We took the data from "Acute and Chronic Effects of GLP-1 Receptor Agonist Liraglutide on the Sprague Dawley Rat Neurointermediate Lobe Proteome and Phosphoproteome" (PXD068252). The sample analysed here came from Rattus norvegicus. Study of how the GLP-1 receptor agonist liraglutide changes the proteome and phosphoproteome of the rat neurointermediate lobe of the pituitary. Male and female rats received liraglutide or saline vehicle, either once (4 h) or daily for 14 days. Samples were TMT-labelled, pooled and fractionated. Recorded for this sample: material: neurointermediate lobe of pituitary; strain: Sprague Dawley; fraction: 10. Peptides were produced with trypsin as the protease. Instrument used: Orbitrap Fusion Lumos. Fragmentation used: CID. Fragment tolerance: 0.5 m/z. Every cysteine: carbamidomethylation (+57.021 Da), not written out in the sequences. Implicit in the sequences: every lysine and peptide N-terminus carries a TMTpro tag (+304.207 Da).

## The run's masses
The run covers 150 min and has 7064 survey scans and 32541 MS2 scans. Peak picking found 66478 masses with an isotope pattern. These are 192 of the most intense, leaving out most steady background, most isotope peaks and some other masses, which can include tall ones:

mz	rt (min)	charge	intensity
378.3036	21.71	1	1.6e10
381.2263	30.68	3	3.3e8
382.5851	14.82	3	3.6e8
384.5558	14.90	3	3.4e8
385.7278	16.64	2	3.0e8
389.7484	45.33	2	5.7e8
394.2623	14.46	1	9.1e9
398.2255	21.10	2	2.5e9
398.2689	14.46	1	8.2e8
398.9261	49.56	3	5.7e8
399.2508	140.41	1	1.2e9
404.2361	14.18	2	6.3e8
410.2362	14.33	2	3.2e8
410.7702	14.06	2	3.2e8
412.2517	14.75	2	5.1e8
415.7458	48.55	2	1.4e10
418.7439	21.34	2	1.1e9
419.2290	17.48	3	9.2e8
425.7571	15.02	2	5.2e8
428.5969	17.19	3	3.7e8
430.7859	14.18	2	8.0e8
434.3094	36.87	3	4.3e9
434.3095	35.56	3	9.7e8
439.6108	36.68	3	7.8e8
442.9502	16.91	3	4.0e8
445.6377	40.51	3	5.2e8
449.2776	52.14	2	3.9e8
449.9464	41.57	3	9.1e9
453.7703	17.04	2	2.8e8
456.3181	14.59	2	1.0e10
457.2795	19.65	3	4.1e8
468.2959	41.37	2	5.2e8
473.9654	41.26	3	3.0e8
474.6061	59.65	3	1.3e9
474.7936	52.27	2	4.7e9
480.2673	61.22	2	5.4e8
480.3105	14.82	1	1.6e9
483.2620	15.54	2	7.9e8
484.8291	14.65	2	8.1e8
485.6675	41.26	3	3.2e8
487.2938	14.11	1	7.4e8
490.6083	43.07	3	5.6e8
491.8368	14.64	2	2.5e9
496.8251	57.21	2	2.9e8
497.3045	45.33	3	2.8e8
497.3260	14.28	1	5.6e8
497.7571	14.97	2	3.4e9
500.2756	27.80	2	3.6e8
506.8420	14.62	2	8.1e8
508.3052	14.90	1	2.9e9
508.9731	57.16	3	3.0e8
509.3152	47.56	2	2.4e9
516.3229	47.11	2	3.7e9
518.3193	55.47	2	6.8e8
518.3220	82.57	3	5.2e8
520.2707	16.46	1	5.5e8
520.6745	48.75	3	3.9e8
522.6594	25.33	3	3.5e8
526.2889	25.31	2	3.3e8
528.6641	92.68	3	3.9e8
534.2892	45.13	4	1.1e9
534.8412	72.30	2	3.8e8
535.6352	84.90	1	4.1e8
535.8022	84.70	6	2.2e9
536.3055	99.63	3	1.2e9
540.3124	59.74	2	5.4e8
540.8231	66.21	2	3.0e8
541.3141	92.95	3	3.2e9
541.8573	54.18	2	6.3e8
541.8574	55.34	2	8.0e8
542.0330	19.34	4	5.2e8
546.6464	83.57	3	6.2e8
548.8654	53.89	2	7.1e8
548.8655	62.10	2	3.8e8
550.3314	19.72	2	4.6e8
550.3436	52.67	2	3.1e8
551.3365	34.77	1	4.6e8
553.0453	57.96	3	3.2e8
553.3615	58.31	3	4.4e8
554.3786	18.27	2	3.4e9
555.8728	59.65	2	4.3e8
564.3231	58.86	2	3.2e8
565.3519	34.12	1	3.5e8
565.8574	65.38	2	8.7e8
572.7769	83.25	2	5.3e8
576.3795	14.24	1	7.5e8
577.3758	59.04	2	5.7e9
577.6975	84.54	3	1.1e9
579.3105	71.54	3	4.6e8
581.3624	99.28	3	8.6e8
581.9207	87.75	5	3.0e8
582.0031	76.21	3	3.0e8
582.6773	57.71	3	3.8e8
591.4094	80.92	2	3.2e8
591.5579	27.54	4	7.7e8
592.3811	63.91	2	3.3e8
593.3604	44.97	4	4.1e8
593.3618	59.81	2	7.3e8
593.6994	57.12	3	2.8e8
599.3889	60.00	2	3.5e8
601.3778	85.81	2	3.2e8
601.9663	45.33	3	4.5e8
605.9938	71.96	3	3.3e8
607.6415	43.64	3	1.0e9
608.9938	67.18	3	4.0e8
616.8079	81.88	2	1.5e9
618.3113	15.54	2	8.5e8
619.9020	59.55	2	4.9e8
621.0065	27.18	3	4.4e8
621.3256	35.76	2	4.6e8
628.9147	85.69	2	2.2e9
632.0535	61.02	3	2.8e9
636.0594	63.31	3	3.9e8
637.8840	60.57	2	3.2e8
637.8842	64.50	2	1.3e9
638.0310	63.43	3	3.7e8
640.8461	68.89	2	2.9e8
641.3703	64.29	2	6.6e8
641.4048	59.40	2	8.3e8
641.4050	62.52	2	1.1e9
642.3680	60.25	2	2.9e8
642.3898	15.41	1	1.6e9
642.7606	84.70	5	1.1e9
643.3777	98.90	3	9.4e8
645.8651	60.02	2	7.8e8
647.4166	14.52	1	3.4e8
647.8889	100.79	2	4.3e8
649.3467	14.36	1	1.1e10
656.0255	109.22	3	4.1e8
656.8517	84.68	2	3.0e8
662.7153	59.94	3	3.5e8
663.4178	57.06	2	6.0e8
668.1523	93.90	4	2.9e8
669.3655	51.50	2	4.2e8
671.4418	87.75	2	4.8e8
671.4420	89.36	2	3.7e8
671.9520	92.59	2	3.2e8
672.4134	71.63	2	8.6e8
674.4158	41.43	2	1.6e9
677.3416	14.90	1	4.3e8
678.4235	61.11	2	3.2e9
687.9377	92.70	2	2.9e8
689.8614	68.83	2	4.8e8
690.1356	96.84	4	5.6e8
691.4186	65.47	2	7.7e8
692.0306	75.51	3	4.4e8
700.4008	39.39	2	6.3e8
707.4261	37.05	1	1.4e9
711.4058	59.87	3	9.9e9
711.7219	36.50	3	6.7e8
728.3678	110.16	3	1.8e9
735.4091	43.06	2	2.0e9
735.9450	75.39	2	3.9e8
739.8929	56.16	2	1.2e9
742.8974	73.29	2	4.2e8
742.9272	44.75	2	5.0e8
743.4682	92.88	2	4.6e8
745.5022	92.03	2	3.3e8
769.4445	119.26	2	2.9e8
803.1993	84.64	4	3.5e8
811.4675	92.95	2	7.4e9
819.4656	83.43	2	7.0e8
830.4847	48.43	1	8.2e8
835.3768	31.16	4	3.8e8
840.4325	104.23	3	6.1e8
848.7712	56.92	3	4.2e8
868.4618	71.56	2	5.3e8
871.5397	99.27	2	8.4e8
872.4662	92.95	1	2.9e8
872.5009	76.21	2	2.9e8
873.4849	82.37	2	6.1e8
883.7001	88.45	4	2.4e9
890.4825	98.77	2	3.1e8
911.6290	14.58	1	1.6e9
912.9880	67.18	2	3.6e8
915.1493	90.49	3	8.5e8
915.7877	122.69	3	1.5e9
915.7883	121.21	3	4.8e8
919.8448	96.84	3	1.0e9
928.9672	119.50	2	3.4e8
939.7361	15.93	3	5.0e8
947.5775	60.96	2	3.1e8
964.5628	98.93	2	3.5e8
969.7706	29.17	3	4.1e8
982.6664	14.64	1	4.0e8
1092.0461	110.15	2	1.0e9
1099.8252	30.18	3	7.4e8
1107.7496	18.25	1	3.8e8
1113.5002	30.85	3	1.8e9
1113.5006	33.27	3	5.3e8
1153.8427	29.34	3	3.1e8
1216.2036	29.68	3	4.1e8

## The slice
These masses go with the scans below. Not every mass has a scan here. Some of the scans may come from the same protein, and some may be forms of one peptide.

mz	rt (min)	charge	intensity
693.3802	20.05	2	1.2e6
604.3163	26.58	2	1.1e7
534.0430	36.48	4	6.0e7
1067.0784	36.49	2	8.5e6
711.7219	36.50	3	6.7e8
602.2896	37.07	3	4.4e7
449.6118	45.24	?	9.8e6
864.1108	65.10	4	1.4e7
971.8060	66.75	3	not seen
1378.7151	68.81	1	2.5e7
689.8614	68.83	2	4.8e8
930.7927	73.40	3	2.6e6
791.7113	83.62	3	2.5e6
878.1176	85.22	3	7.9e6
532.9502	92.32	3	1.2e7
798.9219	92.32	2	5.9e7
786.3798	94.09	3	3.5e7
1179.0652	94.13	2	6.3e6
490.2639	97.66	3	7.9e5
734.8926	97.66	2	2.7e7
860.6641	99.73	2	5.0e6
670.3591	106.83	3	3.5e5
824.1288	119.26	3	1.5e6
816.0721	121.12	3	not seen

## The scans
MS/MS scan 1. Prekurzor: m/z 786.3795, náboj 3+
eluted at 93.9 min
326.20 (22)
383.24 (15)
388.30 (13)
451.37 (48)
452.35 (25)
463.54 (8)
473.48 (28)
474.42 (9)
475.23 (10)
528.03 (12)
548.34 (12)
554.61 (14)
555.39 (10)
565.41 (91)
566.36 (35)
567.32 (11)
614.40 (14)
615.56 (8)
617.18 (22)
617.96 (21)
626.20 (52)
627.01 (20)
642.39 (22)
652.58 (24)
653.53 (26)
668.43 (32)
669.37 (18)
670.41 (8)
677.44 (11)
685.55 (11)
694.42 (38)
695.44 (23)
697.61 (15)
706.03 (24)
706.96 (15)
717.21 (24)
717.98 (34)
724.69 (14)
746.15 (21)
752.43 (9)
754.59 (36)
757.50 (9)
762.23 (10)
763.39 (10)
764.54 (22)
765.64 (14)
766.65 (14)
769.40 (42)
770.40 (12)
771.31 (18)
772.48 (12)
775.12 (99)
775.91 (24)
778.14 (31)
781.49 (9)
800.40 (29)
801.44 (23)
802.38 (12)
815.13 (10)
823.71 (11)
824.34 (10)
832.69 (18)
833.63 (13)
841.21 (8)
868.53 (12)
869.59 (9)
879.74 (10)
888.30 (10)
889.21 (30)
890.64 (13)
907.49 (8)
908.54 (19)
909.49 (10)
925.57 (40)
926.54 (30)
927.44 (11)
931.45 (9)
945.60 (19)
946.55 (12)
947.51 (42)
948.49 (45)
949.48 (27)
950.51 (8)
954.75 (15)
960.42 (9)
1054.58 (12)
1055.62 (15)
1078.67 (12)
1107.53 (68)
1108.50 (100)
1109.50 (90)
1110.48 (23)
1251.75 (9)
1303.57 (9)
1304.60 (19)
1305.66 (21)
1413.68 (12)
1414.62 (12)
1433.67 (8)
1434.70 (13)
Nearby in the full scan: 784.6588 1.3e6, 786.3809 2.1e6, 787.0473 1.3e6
First choice: FCGMFCPVEGSSENK - secure, 99%
Protein: Dihydropyrimidinase-related protein 2 (Dpysl2, A0A8I6ANE0)
Peak labels:
- y1+, 451.37
- y7++, 528.03
- y2-NH3+, 548.34
- y2+, 565.41
- y2+ 13C, 566.36
- y9++, 626.20
- b8++, 652.58
- y3-NH3+, 677.44
- y3+, 694.42
- y10++, 706.03
- y4+, 781.49
- b4+, 800.40
- b12++, 832.69
- y5+, 868.53
- y5+ 13C, 869.59
- y6-H2O+, 907.49
- y6-NH3+, 908.54
- y6-NH3+ 13C, 909.49
- y6+, 925.57
- y6+ 13C, 926.54
- b5+, 947.51
- y7+, 1054.58
- b6+, 1107.53
- b8+, 1303.57

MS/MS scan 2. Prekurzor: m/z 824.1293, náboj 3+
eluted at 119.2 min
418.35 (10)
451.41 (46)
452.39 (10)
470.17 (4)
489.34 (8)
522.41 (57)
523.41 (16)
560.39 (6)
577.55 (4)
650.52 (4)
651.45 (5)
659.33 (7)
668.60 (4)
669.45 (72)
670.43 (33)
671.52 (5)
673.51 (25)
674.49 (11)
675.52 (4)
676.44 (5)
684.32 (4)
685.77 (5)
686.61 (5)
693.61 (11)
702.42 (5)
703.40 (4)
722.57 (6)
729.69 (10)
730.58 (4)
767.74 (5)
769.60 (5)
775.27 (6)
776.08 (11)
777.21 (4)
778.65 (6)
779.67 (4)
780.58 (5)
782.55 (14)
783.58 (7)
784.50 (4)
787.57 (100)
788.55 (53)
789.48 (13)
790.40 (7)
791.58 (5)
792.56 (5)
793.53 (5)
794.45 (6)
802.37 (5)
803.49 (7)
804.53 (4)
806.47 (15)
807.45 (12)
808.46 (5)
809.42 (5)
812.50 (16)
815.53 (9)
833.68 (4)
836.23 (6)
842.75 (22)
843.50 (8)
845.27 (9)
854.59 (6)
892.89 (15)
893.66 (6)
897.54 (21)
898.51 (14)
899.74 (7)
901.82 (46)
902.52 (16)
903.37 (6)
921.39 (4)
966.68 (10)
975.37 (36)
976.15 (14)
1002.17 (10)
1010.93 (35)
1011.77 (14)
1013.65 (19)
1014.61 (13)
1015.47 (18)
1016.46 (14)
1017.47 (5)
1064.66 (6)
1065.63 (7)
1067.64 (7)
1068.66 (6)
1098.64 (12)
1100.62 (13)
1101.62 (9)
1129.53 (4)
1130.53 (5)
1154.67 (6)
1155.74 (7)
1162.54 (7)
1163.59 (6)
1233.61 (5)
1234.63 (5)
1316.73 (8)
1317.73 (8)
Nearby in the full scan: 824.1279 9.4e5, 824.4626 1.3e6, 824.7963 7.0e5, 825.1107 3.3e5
First choice: LAALNPESN(+0.98)TSGLDIFAK - uncertain, 50%; alternatively LAALN(+0.98)PESNTSGLDIFAK - uncertain, 45%
Protein: Chloride intracellular channel protein 1 (Clic1, Q6MG61)
Peak labels, assuming the first:
- b1+, 418.35
- y1+, 451.41
- y1+ 13C, 452.39
- b2+, 489.34
- y2+, 522.41
- y2+ 13C, 523.41
- b3+, 560.39
- y3-H2O+, 651.45
- y3+, 669.45
- y3+ 13C, 670.43
- b4+, 673.51
- b4+ 13C, 674.49
- b11-H2O++, 693.61
- b11++, 702.42
- y11++, 729.69
- y4+, 782.55
- y4+ 13C, 783.58
- b5+ or b13++, 787.57
- y13++, 842.75
- b14++, 845.27
- y5+, 897.54
- y5+ 13C, 898.51
- b15++, 901.82
- b16++, 975.37
- b17++, 1010.93
- b7+, 1013.65
- b7+ 13C, 1014.61
- y7+, 1067.64
- y7+ 13C, 1068.66
- b8+, 1100.62
- b8+ 13C, 1101.62
- y8+, 1154.67
- b10+, 1316.73
- b10+ 13C, 1317.73

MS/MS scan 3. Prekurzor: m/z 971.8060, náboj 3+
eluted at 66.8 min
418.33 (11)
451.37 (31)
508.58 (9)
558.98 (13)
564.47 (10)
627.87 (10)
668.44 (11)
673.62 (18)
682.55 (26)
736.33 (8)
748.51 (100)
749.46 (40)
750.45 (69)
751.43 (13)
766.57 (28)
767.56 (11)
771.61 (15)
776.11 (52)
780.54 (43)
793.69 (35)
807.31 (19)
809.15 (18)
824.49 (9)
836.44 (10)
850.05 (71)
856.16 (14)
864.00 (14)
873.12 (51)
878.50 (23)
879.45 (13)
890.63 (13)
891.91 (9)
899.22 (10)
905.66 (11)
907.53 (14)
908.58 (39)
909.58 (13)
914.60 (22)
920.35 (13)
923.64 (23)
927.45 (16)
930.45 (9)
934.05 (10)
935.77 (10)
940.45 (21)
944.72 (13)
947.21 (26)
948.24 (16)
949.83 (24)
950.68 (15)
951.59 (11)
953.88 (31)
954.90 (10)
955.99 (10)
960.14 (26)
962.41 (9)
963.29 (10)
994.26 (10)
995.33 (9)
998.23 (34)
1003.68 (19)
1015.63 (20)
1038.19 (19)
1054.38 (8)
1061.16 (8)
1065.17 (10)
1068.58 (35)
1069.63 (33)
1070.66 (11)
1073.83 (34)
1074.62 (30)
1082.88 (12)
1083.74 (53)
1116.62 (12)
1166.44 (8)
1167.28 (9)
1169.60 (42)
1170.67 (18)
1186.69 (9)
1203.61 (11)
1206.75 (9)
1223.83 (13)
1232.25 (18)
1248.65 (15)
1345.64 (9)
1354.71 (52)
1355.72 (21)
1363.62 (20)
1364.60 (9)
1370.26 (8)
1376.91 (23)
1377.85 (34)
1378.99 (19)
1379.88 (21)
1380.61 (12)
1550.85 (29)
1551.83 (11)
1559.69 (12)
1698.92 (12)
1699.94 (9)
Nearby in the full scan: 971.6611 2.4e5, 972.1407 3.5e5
First choice: IGCDQHTSCPVGQTCCPSLK - secure, 99%
Protein: Progranulin (Grn, P23785)
Peak labels:
- b1+, 418.33
- y1+, 451.37
- b6++, 508.58
- b7++, 558.98
- y2+, 564.47
- b9++, 682.55
- y4+, 748.51
- y4+ 13C, 749.46
- b4+, 750.45
- b4+ 13C, 751.43
- y11++, 776.11
- b11++, 780.54
- b12++, 809.15
- y12++, 856.16
- b13++, 873.12
- b5+, 878.50
- b5+ 13C, 879.45
- y13-H2O++ or y5-H2O+, 890.63
- y5+, 908.58
- y5+ 13C, 909.58
- b14-H2O++, 914.60
- b14++, 923.64
- b15++, 1003.68
- b6+, 1015.63
- y6+, 1068.58
- b16++, 1083.74
- b7+, 1116.62
- y7+, 1169.60
- y7+ 13C, 1170.67
- b8+, 1203.61
- b19++, 1232.25
- y19++, 1248.65
- b9-H2O+, 1345.64
- y9+, 1354.71
- y9+ 13C, 1355.72
- b9+, 1363.62
- b9+ 13C, 1364.60
- y11+, 1550.85
- y11+ 13C, 1551.83
- b11+, 1559.69

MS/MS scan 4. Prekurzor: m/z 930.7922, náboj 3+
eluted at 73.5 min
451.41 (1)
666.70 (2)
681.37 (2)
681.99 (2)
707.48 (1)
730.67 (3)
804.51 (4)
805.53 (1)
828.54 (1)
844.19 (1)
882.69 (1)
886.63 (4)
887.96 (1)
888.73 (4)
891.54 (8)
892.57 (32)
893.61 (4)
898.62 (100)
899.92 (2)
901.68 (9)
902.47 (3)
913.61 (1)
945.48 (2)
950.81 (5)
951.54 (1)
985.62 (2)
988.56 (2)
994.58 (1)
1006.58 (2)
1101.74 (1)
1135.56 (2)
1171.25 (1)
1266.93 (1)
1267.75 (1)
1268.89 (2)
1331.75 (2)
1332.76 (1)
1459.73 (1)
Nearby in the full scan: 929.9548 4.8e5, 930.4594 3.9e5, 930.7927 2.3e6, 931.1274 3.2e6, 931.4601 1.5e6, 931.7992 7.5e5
First choice: WAS(+79.97)SREETGAPVEDSPGQAK - uncertain, 40%; alternatively WASS(+79.97)REETGAPVEDSPGQAK - uncertain, 40%; alternatively other - outside chance, 20%
Protein: Secretogranin-1 (Chgb, O35314), if the peptide is right
Peak labels, assuming the first:
- y5+, 804.51
- y5+ 13C, 805.53
- y6+, 891.54
- b13++, 892.57
- precursor-H3PO4+++, 898.62
- b14-H3PO4++ or y15-NH3++, 901.68
- b14++, 950.81

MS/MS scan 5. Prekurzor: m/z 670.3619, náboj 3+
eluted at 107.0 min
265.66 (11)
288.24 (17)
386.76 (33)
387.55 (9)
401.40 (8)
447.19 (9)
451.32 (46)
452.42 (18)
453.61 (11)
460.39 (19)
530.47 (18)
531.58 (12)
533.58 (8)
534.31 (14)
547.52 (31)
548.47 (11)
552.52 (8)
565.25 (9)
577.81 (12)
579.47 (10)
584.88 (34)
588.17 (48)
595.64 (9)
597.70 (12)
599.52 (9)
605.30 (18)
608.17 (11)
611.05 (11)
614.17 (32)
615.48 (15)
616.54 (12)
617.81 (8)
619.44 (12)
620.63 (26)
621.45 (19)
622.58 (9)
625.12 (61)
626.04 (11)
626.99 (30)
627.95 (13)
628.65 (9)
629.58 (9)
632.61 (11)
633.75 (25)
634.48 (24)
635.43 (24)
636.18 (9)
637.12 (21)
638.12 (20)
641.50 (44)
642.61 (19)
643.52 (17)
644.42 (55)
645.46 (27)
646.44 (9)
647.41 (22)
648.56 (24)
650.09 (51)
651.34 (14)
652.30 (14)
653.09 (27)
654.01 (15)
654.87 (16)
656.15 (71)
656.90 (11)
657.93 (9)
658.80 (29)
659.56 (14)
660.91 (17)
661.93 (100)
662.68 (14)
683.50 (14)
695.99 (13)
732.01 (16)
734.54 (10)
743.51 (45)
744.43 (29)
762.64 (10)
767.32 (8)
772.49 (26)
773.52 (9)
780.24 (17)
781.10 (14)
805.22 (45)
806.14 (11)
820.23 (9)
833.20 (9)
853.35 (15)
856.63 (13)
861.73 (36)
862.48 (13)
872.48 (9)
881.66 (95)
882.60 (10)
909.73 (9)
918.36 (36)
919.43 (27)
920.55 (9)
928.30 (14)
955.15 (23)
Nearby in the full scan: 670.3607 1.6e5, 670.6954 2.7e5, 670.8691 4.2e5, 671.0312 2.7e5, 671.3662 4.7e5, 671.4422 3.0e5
First choice: AASLSGDCSLVNELLR - probable, 90%
Protein: Mitochondrial inner membrane protease ATP23 (Atp23, M0R4I7)
Peak labels:
- y2+, 288.24
- y3+, 401.40
- b2+, 447.19
- y4+, 530.47
- b3+, 534.31
- y9++, 552.52
- y5+, 644.42
- y5+ 13C, 645.46
- b4+, 647.41
- b11++, 683.50
- b5+, 734.54
- y6+, 743.51
- b13++, 805.22
- y7+, 856.63
- b14++, 861.73
- b15++, 918.36

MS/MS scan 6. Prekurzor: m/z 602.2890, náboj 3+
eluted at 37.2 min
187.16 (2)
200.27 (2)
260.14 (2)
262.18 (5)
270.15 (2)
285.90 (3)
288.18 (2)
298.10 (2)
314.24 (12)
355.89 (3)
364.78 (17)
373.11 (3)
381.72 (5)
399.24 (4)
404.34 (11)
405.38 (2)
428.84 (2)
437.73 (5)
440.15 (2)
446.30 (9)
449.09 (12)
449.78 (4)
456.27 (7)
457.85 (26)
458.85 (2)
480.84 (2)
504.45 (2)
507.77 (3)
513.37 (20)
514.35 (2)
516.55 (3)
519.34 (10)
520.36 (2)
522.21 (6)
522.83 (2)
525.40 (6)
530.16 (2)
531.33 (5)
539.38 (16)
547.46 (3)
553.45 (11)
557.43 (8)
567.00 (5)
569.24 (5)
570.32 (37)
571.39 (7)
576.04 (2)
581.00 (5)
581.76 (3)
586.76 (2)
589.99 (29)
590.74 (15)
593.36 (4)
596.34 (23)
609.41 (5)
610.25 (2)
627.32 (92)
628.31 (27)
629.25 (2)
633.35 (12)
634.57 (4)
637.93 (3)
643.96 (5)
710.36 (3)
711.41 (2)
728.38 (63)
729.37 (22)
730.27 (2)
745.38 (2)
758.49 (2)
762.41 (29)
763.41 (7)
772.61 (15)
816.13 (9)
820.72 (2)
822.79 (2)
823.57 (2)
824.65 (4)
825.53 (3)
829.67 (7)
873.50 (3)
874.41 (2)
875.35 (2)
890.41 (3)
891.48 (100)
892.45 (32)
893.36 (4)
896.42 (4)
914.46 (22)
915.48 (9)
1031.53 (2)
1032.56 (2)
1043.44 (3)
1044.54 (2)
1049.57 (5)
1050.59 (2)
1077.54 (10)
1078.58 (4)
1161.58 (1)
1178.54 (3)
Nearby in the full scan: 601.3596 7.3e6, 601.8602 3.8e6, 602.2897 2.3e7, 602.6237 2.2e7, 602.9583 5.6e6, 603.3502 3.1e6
First choice: VDNEEWTGGGGHSR - secure, 99%
Protein: Secretogranin-1 (Chgb, O35314)
Peak labels:
- y2+, 262.18
- y7++, 314.24
- y8++, 364.78
- y3+, 399.24
- b1+, 404.34
- b1+ 13C, 405.38
- b5++, 446.30
- y4+, 456.27
- y9++, 457.85
- y5+, 513.37
- y5+ 13C, 514.35
- b2+, 519.34
- b2+ 13C, 520.36
- b6++, 539.38
- y6+, 570.32
- y6+ 13C, 571.39
- b7++, 589.99
- precursor-H2O+++, 596.34
- y7+, 627.32
- y7+ 13C, 628.31
- b3+, 633.35
- y12++, 643.96
- y8-H2O+, 710.36
- y8-H2O+ 13C, 711.41
- y8+, 728.38
- y8+ 13C, 729.37
- b4-NH3+, 745.38
- b4+, 762.41
- b12++, 772.61
- b13++, 816.13
- b5-H2O+, 873.50
- b5+, 891.48
- b5+ 13C, 892.45
- y9-H2O+, 896.42
- y9+, 914.46
- y9+ 13C, 915.48
- y10+, 1043.44
- y10+ 13C, 1044.54
- b6+, 1077.54
- b6+ 13C, 1078.58
- b7+, 1178.54

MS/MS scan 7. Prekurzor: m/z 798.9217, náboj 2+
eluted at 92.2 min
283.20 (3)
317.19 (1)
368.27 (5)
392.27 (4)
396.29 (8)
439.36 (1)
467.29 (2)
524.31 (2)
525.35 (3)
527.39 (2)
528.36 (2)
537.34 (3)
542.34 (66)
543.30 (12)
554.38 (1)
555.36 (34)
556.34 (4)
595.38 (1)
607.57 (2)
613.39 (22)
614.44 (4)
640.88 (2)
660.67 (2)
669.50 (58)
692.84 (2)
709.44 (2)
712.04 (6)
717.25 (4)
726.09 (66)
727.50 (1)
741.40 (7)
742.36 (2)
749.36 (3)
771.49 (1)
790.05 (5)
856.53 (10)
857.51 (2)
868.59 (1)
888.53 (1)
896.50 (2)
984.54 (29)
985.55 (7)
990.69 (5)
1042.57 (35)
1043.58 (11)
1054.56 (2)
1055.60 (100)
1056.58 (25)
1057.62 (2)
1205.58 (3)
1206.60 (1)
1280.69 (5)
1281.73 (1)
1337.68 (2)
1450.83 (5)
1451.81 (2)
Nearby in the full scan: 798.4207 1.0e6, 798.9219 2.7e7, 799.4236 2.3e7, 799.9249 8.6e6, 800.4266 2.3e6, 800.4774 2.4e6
First choice: SYPGFQAPQGLQ - secure, 99%
Protein: Secretogranin-1 (Chgb, O35314)
Peak labels:
- y3+, 317.19
- b1+, 392.27
- y5-H2O+, 524.31
- y5-NH3+, 525.35
- a2+, 527.39
- b2-H2O+, 537.34
- y5+, 542.34
- y5+ 13C, 543.30
- b2+, 555.36
- b2+ 13C, 556.34
- y6+, 613.39
- y6+ 13C, 614.44
- b4+, 709.44
- y7+, 741.40
- y7+ 13C, 742.36
- precursor-H2O++, 790.05
- b5+, 856.53
- b5+ 13C, 857.51
- b6+, 984.54
- b6+ 13C, 985.55
- y10+, 1042.57
- y10+ 13C, 1043.58
- b7+, 1055.60
- b7+ 13C, 1056.58
- y11+, 1205.58
- y11+ 13C, 1206.60
- b9+, 1280.69
- b9+ 13C, 1281.73
- b10+, 1337.68
- b11+, 1450.83
- b11+ 13C, 1451.81

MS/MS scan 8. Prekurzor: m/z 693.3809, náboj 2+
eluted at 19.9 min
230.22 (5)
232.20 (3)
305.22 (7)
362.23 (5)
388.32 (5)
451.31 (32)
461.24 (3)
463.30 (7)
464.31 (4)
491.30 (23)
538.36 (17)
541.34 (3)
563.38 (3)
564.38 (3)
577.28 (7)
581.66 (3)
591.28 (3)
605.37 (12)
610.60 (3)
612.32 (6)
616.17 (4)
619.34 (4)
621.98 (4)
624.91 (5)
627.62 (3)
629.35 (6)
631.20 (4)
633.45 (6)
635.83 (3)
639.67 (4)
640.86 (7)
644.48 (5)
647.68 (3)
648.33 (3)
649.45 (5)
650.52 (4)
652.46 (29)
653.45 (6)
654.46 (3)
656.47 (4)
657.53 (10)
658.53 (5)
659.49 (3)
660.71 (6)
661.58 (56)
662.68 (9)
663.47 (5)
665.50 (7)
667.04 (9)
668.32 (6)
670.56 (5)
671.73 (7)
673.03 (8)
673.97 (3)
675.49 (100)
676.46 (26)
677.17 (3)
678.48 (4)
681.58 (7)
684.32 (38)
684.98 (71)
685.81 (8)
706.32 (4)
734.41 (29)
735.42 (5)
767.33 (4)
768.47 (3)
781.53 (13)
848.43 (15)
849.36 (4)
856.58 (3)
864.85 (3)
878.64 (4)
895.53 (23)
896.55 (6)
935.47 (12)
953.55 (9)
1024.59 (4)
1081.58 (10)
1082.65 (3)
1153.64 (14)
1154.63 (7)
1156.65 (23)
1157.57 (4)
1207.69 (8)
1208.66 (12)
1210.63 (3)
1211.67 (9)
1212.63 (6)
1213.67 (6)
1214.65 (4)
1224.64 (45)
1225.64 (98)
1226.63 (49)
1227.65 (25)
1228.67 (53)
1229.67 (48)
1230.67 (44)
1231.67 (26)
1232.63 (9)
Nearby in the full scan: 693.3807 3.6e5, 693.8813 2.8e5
First choice: GENENSK - secure, 99%
Protein: Secretogranin-1 (Chgb, O35314)
Peak labels:
- b1+, 362.23
- y1+, 451.31
- a2+, 463.30
- b2+, 491.30
- y2+, 538.36
- a3+, 577.28
- b3+, 605.37
- y3+, 652.46
- y3+ 13C, 653.45
- precursor-H2O++, 684.32
- b4+, 734.41
- b4+ 13C, 735.42
- y4+, 781.53
- b5+, 848.43
- b5+ 13C, 849.36
- y5+, 895.53
- y5+ 13C, 896.55
- b6+, 935.47
- y6+, 1024.59

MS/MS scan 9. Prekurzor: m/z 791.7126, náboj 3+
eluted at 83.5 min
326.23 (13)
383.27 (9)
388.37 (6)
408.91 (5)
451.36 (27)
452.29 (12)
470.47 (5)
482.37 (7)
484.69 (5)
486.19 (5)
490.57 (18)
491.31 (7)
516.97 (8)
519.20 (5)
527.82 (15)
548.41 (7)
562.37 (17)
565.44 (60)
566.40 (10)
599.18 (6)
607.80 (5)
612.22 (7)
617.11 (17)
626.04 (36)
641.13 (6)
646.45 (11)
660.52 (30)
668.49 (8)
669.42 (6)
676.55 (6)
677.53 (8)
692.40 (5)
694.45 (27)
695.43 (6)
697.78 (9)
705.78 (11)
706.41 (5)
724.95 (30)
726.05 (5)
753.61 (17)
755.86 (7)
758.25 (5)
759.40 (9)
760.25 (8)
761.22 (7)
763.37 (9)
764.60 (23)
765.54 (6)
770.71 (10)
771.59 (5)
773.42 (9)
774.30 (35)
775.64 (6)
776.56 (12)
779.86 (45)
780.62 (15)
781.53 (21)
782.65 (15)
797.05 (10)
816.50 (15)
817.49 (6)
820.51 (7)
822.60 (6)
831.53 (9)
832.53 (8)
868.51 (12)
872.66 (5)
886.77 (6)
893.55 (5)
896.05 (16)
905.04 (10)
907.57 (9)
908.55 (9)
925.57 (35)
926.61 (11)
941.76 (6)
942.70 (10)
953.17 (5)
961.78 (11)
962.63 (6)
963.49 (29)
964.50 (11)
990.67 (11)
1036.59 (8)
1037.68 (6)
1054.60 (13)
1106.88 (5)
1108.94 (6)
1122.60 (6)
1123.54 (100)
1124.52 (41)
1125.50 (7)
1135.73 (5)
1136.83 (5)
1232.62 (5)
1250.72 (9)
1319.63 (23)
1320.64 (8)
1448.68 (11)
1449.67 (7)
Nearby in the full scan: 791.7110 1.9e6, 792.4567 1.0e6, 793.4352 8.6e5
Against scan 1, this peptide measures about 16.00 Da heavier. The peaks in common include scan 1's y3+, y4+, y5+, y6+, y7+, y7++, y9++ and y10++. Shifted by that mass, divided by the ion's charge: scan 1's b4+ to 816.50, b5+ to 963.49, b6+ to 1123.54, b8+ to 1319.63, b8++ to 660.52.
First choice: FCGM(+15.99)FCPVEGSSENK - secure, 99%
Protein: Dihydropyrimidinase-related protein 2 (Dpysl2, A0A8I6ANE0)
Peak labels:
- y1+, 451.36
- y7++, 527.82
- y2-NH3+, 548.41
- y2+, 565.44
- y2+ 13C, 566.40
- y9++, 626.04
- b8++, 660.52
- y3-H2O+, 676.55
- y3+, 694.45
- y3+ 13C, 695.43
- y10++, 705.78
- b9++, 724.95
- b10++, 753.61
- y11++, 779.86
- y4+, 781.53
- b11++, 797.05
- b4+, 816.50
- b4+ 13C, 817.49
- b12-H2O++, 831.53
- y5+, 868.51
- b13-H2O++, 896.05
- b13++, 905.04
- y6-H2O+, 907.57
- y6-NH3+, 908.55
- y6+, 925.57
- y6+ 13C, 926.61
- y14++ or b14++, 961.78
- b5+, 963.49
- b5+ 13C, 964.50
- y7-H2O+, 1036.59
- y7-H2O+ 13C, 1037.68
- y7+, 1054.60
- b6+, 1123.54
- b6+ 13C, 1124.52
- y9+, 1250.72
- b8+, 1319.63
- b8+ 13C, 1320.64
- b9+, 1448.68
- b9+ 13C, 1449.67

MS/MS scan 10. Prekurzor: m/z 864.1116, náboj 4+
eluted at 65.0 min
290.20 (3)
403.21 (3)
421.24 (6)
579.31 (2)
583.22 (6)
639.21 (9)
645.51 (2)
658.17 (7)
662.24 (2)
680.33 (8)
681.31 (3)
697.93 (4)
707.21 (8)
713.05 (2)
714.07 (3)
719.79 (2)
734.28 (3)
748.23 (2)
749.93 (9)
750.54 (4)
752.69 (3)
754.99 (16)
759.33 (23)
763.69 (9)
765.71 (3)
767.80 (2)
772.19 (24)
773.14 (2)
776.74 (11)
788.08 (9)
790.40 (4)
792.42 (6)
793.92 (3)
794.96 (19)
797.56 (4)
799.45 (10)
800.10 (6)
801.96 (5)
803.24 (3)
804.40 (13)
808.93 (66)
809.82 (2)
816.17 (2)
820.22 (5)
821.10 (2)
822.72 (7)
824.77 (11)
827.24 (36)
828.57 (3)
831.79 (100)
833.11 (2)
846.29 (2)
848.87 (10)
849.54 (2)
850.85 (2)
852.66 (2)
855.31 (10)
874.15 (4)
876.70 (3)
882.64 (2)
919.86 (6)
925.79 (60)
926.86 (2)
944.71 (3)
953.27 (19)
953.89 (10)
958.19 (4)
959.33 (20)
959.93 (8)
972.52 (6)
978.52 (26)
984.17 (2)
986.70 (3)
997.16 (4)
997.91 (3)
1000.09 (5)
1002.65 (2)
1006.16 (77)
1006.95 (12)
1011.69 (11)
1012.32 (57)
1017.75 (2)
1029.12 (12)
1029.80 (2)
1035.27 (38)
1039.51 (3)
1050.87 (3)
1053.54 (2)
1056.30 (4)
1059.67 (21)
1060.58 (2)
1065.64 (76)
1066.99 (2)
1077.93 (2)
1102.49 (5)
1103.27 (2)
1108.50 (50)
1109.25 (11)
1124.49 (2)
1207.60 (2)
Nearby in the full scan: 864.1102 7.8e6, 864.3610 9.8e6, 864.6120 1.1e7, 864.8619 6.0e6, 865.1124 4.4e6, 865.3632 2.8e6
First choice: AVCCEDHIHCCPAGFQCHTETGTCEL - secure, 99%
Protein: Progranulin (Grn, P23785)
Peak labels:
- y3-H2O+, 403.21
- y3+, 421.24
- b13+++, 639.21
- y6+, 680.33
- y6+ 13C, 681.31
- b15+++, 707.21
- b16+++, 749.93
- b18+++, 848.87
- b21+++, 959.33
- b6+, 1039.51
- b25+++, 1108.50

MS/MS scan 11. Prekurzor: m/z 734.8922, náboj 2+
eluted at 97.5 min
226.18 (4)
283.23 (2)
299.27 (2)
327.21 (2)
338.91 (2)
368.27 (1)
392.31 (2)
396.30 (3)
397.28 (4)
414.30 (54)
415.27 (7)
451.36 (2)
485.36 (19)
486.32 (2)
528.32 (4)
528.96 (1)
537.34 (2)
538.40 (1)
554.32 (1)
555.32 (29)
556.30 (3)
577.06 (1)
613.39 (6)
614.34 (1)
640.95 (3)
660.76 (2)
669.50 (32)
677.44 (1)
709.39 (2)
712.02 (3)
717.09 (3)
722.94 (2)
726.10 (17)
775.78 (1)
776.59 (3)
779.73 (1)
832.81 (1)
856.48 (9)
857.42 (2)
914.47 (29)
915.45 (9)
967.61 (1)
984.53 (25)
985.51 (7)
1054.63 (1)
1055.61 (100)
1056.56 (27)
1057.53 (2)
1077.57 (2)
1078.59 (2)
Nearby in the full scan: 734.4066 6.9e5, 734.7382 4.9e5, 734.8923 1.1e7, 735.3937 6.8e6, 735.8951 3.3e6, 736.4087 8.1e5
Compared with scan 7, this peptide measures about 128.06 Da lighter. Recurring here: scan 7's b1+, b2+, b5+, b6+ and b7+. Moved by the same mass: that scan's y5+ to 414.30 (y4+ here), y6+ to 485.36 (y5+ here), y7+ to 613.39 (y6+ here), y10+ to 914.47 (y9+ here), y11+ to 1077.57 (y10+ here).
First choice: SYPGFQAPQGL - secure, 99%
Protein: Secretogranin-1 (Chgb, O35314)
Peak labels:
- b1+, 392.31
- y4-H2O+, 396.30
- y4-NH3+, 397.28
- y4+, 414.30
- y4+ 13C, 415.27
- y5+, 485.36
- y5+ 13C, 486.32
- b2+, 555.32
- b2+ 13C, 556.30
- y6+, 613.39
- y6+ 13C, 614.34
- precursor-H2O++, 726.10
- b5+, 856.48
- b5+ 13C, 857.42
- y9+, 914.47
- y9+ 13C, 915.45
- b6+, 984.53
- b6+ 13C, 985.51
- b7+, 1055.61
- b7+ 13C, 1056.56
- y10+, 1077.57
- y10+ 13C, 1078.59

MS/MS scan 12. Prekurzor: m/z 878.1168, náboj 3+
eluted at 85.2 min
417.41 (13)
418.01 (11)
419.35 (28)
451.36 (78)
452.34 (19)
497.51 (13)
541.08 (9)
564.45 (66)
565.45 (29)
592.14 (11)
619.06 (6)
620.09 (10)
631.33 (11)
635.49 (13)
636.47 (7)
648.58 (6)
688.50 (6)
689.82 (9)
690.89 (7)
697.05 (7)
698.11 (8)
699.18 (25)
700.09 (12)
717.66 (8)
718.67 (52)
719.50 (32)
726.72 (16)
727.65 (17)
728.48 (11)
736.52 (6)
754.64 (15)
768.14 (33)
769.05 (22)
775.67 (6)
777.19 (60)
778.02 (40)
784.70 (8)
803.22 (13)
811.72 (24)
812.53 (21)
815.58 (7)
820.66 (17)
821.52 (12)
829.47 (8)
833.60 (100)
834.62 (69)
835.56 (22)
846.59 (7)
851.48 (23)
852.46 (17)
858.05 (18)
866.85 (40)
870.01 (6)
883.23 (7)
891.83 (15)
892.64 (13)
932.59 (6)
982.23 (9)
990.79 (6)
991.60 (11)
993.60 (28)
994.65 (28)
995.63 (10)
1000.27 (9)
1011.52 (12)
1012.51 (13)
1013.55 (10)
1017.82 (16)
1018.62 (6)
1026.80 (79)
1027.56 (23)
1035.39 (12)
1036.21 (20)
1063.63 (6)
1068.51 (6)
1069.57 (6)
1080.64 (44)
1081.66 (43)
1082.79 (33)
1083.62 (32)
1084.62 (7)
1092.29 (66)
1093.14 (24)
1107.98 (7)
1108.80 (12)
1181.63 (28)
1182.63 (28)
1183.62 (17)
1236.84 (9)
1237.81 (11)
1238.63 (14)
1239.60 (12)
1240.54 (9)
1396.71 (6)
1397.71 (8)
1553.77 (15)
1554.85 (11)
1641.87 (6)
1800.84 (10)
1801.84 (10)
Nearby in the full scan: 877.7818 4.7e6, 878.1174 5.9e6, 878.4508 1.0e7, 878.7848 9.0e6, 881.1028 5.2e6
First choice: NPDGYCGLGGTGVSCPTAIK - secure, 99%
Protein: Mitochondrial peptide methionine sulfoxide reductase (Msra, Q923M1)
Peak labels:
- b1+, 419.35
- y1+, 451.36
- y1+ 13C, 452.34
- y6++, 497.51
- y7++, 541.08
- y2+, 564.45
- y2+ 13C, 565.45
- y9++, 619.06
- b3+, 631.33
- y3+, 635.49
- y3+ 13C, 636.47
- b10++, 648.58
- b4+, 688.50
- y11++, 698.11
- b11++, 699.18
- b12-H2O++, 718.67
- y12++, 726.72
- b12++, 727.65
- y4+, 736.52
- b13-H2O++, 768.14
- b13++, 777.19
- y14++, 811.72
- y5-H2O+, 815.58
- b14++, 820.66
- y5+, 833.60
- y5+ 13C, 834.62
- b5+, 851.48
- y6+, 993.60
- b6+, 1011.52
- y7-NH3+, 1063.63
- b7+, 1068.51
- y7+, 1080.64
- b8+, 1181.63
- y9+, 1236.84
- b9+, 1238.63
- b9+ 13C, 1239.60
- b11+, 1396.71

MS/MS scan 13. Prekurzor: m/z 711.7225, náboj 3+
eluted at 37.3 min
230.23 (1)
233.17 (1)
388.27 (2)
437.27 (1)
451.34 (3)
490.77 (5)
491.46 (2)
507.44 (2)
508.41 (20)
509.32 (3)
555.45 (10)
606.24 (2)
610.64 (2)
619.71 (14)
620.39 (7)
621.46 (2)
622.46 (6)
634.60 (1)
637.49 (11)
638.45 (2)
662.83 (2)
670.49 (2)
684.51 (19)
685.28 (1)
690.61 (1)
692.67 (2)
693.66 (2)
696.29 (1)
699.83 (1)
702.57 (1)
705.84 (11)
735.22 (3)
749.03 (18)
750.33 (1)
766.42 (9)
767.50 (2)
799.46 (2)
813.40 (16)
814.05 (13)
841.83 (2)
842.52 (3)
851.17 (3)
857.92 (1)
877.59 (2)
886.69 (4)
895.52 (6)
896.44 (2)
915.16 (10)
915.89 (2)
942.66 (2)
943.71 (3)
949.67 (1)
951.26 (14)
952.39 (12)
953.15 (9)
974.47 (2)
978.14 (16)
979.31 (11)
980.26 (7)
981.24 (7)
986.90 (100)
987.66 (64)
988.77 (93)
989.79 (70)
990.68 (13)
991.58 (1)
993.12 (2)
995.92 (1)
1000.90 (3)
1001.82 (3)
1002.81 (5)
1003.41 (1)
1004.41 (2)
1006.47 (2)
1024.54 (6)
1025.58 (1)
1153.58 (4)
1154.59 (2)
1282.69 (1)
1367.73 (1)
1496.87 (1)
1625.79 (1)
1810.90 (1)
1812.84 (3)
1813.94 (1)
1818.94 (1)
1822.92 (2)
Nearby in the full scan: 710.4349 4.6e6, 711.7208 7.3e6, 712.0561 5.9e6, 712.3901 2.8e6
First choice: GGKEEEEEEGK - secure, 99%
Protein: Secretogranin-1 (Chgb, O35314)
Peak labels:
- y1+, 451.34
- b4++, 490.77
- y2+, 508.41
- y2+ 13C, 509.32
- b5++, 555.45
- b6++, 619.71
- y3+, 637.49
- y3+ 13C, 638.45
- b7++, 684.51
- precursor-H2O+++, 705.84
- b8++, 749.03
- y4+, 766.42
- y4+ 13C, 767.50
- b9++, 813.40
- b10++, 841.83
- y10++, 886.69
- y5+, 895.52
- y5+ 13C, 896.44
- y6-H2O+, 1006.47
- y6+, 1024.54
- y6+ 13C, 1025.58
- y7+, 1153.58
- y7+ 13C, 1154.59
- b7+, 1367.73

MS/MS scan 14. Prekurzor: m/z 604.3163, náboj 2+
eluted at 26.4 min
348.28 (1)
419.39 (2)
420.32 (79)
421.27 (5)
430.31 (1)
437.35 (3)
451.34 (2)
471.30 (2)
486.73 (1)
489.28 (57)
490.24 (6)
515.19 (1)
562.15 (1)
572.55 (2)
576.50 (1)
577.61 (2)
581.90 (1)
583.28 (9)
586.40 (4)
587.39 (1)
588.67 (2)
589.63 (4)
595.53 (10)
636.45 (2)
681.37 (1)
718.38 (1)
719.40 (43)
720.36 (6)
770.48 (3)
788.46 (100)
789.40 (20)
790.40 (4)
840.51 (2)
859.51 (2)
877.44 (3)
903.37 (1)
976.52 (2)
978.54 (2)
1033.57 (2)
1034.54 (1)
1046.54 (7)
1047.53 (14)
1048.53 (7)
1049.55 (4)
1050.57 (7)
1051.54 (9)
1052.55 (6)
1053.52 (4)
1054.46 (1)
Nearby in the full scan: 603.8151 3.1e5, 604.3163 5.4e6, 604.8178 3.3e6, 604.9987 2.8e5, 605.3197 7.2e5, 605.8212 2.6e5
First choice: DPSDASVGR - secure, 98%
Protein: Secretogranin-1 (Chgb, O35314)
Peak labels:
- b1+, 420.32
- b1+ 13C, 421.27
- y5+, 489.28
- y5+ 13C, 490.24
- precursor-H2O++, 595.53
- b4+, 719.40
- b4+ 13C, 720.36
- y8-H2O+, 770.48
- y8+, 788.46
- y8+ 13C, 789.40
- b5+, 790.40
- b6+, 877.44
- b7+, 976.52
- b8+, 1033.57
- b8+ 13C, 1034.54

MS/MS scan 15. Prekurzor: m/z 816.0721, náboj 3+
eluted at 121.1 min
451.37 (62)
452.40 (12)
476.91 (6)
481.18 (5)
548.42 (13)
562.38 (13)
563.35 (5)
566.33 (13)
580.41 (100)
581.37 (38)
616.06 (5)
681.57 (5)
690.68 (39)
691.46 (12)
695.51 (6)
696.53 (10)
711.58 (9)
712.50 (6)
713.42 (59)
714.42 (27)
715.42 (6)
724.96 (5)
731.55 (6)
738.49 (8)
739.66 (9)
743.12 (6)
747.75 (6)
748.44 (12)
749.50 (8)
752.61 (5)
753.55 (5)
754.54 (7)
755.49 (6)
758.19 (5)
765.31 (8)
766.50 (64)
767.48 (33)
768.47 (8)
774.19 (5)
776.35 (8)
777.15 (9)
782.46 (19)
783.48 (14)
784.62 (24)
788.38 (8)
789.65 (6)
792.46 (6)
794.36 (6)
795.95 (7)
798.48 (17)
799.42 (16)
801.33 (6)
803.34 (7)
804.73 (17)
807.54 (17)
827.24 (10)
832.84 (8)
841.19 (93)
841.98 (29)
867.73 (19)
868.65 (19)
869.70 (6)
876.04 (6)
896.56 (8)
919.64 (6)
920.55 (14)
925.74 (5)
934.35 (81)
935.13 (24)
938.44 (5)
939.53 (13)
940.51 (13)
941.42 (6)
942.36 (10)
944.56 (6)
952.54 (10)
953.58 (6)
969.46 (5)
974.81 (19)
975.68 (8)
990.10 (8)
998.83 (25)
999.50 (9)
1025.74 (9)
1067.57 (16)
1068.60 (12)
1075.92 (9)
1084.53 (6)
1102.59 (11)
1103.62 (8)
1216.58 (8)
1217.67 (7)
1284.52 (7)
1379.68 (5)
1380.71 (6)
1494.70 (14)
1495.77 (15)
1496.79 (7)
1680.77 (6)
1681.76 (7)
First choice: NFFPEYNYDWWEK - secure, 99%
Protein: Secretogranin-1 (Chgb, O35314)
Peak labels:
- y1+, 451.37
- y1+ 13C, 452.40
- y4++, 476.91
- b2-H2O+, 548.42
- y2-H2O+, 562.38
- b2+, 566.33
- y2+, 580.41
- y2+ 13C, 581.37
- y6++, 616.06
- b8++, 690.68
- b3-H2O+, 695.51
- b3+, 713.42
- b3+ 13C, 714.42
- y8++, 754.54
- y3+, 766.50
- y3+ 13C, 767.48
- a4+, 782.46
- b4-H2O+, 792.46
- b10++, 841.19
- y10++, 867.73
- b11++, 934.35
- b5+, 939.53
- y4+, 952.54
- y4+ 13C, 953.58
- b12++, 998.83
- y5+, 1067.57
- y5+ 13C, 1068.60
- b6-H2O+, 1084.53
- b6+, 1102.59
- b6+ 13C, 1103.62
- b7+, 1216.58
- b7+ 13C, 1217.67
- b8+, 1379.68
- b9+, 1494.70
- b9+ 13C, 1495.77
- b10+, 1680.77

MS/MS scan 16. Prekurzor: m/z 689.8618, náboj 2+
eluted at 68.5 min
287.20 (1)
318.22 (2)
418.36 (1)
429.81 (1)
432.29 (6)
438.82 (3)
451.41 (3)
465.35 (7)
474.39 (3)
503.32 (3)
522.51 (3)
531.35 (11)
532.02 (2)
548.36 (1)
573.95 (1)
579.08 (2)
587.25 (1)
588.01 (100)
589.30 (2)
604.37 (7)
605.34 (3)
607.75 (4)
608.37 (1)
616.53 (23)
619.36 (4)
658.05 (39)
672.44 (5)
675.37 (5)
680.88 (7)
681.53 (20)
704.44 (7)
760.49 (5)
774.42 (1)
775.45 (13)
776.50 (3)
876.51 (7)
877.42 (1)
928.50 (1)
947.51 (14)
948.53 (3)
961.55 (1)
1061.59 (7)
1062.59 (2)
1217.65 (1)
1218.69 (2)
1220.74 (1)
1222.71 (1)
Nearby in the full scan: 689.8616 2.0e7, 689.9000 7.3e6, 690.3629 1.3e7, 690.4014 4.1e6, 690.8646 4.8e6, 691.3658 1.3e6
First choice: DANVATANLGE - secure, 99%
Protein: Secretogranin-1 (Chgb, O35314)
Peak labels:
- y3+, 318.22
- y4+, 432.29
- y5+, 503.32
- y6+, 604.37
- b3+, 605.34
- y7+, 675.37
- precursor-H2O++, 680.88
- b4+, 704.44
- b5+, 775.45
- b5+ 13C, 776.50
- b6+, 876.51
- b6+ 13C, 877.42
- b7+, 947.51
- b7+ 13C, 948.53
- b8+, 1061.59
- b8+ 13C, 1062.59

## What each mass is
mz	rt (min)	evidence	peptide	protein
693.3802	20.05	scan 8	GENENSK	Chgb
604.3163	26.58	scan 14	DPSDASVGR	Chgb
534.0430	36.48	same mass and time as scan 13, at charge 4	GGKEEEEEEGK	Chgb
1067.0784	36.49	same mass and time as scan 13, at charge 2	GGKEEEEEEGK	Chgb
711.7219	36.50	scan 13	GGKEEEEEEGK	Chgb
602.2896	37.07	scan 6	VDNEEWTGGGGHSR	Chgb
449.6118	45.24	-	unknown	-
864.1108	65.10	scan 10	AVCCEDHIHCCPAGFQCHTETGTCEL	Grn
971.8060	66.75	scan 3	IGCDQHTSCPVGQTCCPSLK	Grn
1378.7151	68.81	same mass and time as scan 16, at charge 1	DANVATANLGE	Chgb
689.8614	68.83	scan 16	DANVATANLGE	Chgb
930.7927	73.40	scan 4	WAS(+79.97)SREETGAPVEDSPGQAK (only a guess)	Chgb, if the peptide is right
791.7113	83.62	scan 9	FCGM(+15.99)FCPVEGSSENK	Dpysl2
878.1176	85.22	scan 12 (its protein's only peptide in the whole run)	NPDGYCGLGGTGVSCPTAIK	Msra (rests on one peptide)
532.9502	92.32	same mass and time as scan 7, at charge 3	SYPGFQAPQGLQ	Chgb
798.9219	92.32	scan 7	SYPGFQAPQGLQ	Chgb
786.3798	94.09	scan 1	FCGMFCPVEGSSENK	Dpysl2
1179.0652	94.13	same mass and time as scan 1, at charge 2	FCGMFCPVEGSSENK	Dpysl2
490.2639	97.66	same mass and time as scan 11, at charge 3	SYPGFQAPQGL	Chgb
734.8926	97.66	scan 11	SYPGFQAPQGL	Chgb
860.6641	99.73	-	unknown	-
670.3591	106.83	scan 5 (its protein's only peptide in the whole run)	AASLSGDCSLVNELLR	Atp23 (rests on one peptide)
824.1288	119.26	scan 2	LAALNPESN(+0.98)TSGLDIFAK (site uncertain)	Clic1
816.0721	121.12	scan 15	NFFPEYNYDWWEK	Chgb

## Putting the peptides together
- Scans 3 and 10: 2 peptides of Progranulin (Grn, P23785). These scans cover residues 309-334 and 439-458 of its 588 residues.
- Scans 6, 7, 8, 11, 13, 14, 15 and 16: 8 peptides of Secretogranin-1 (Chgb, O35314). These scans cover residues 74-80, 88-96, 117-130, 159-169, 311-321, 345-356 and 558-570 of its 675 residues. Scan 4 may belong here too.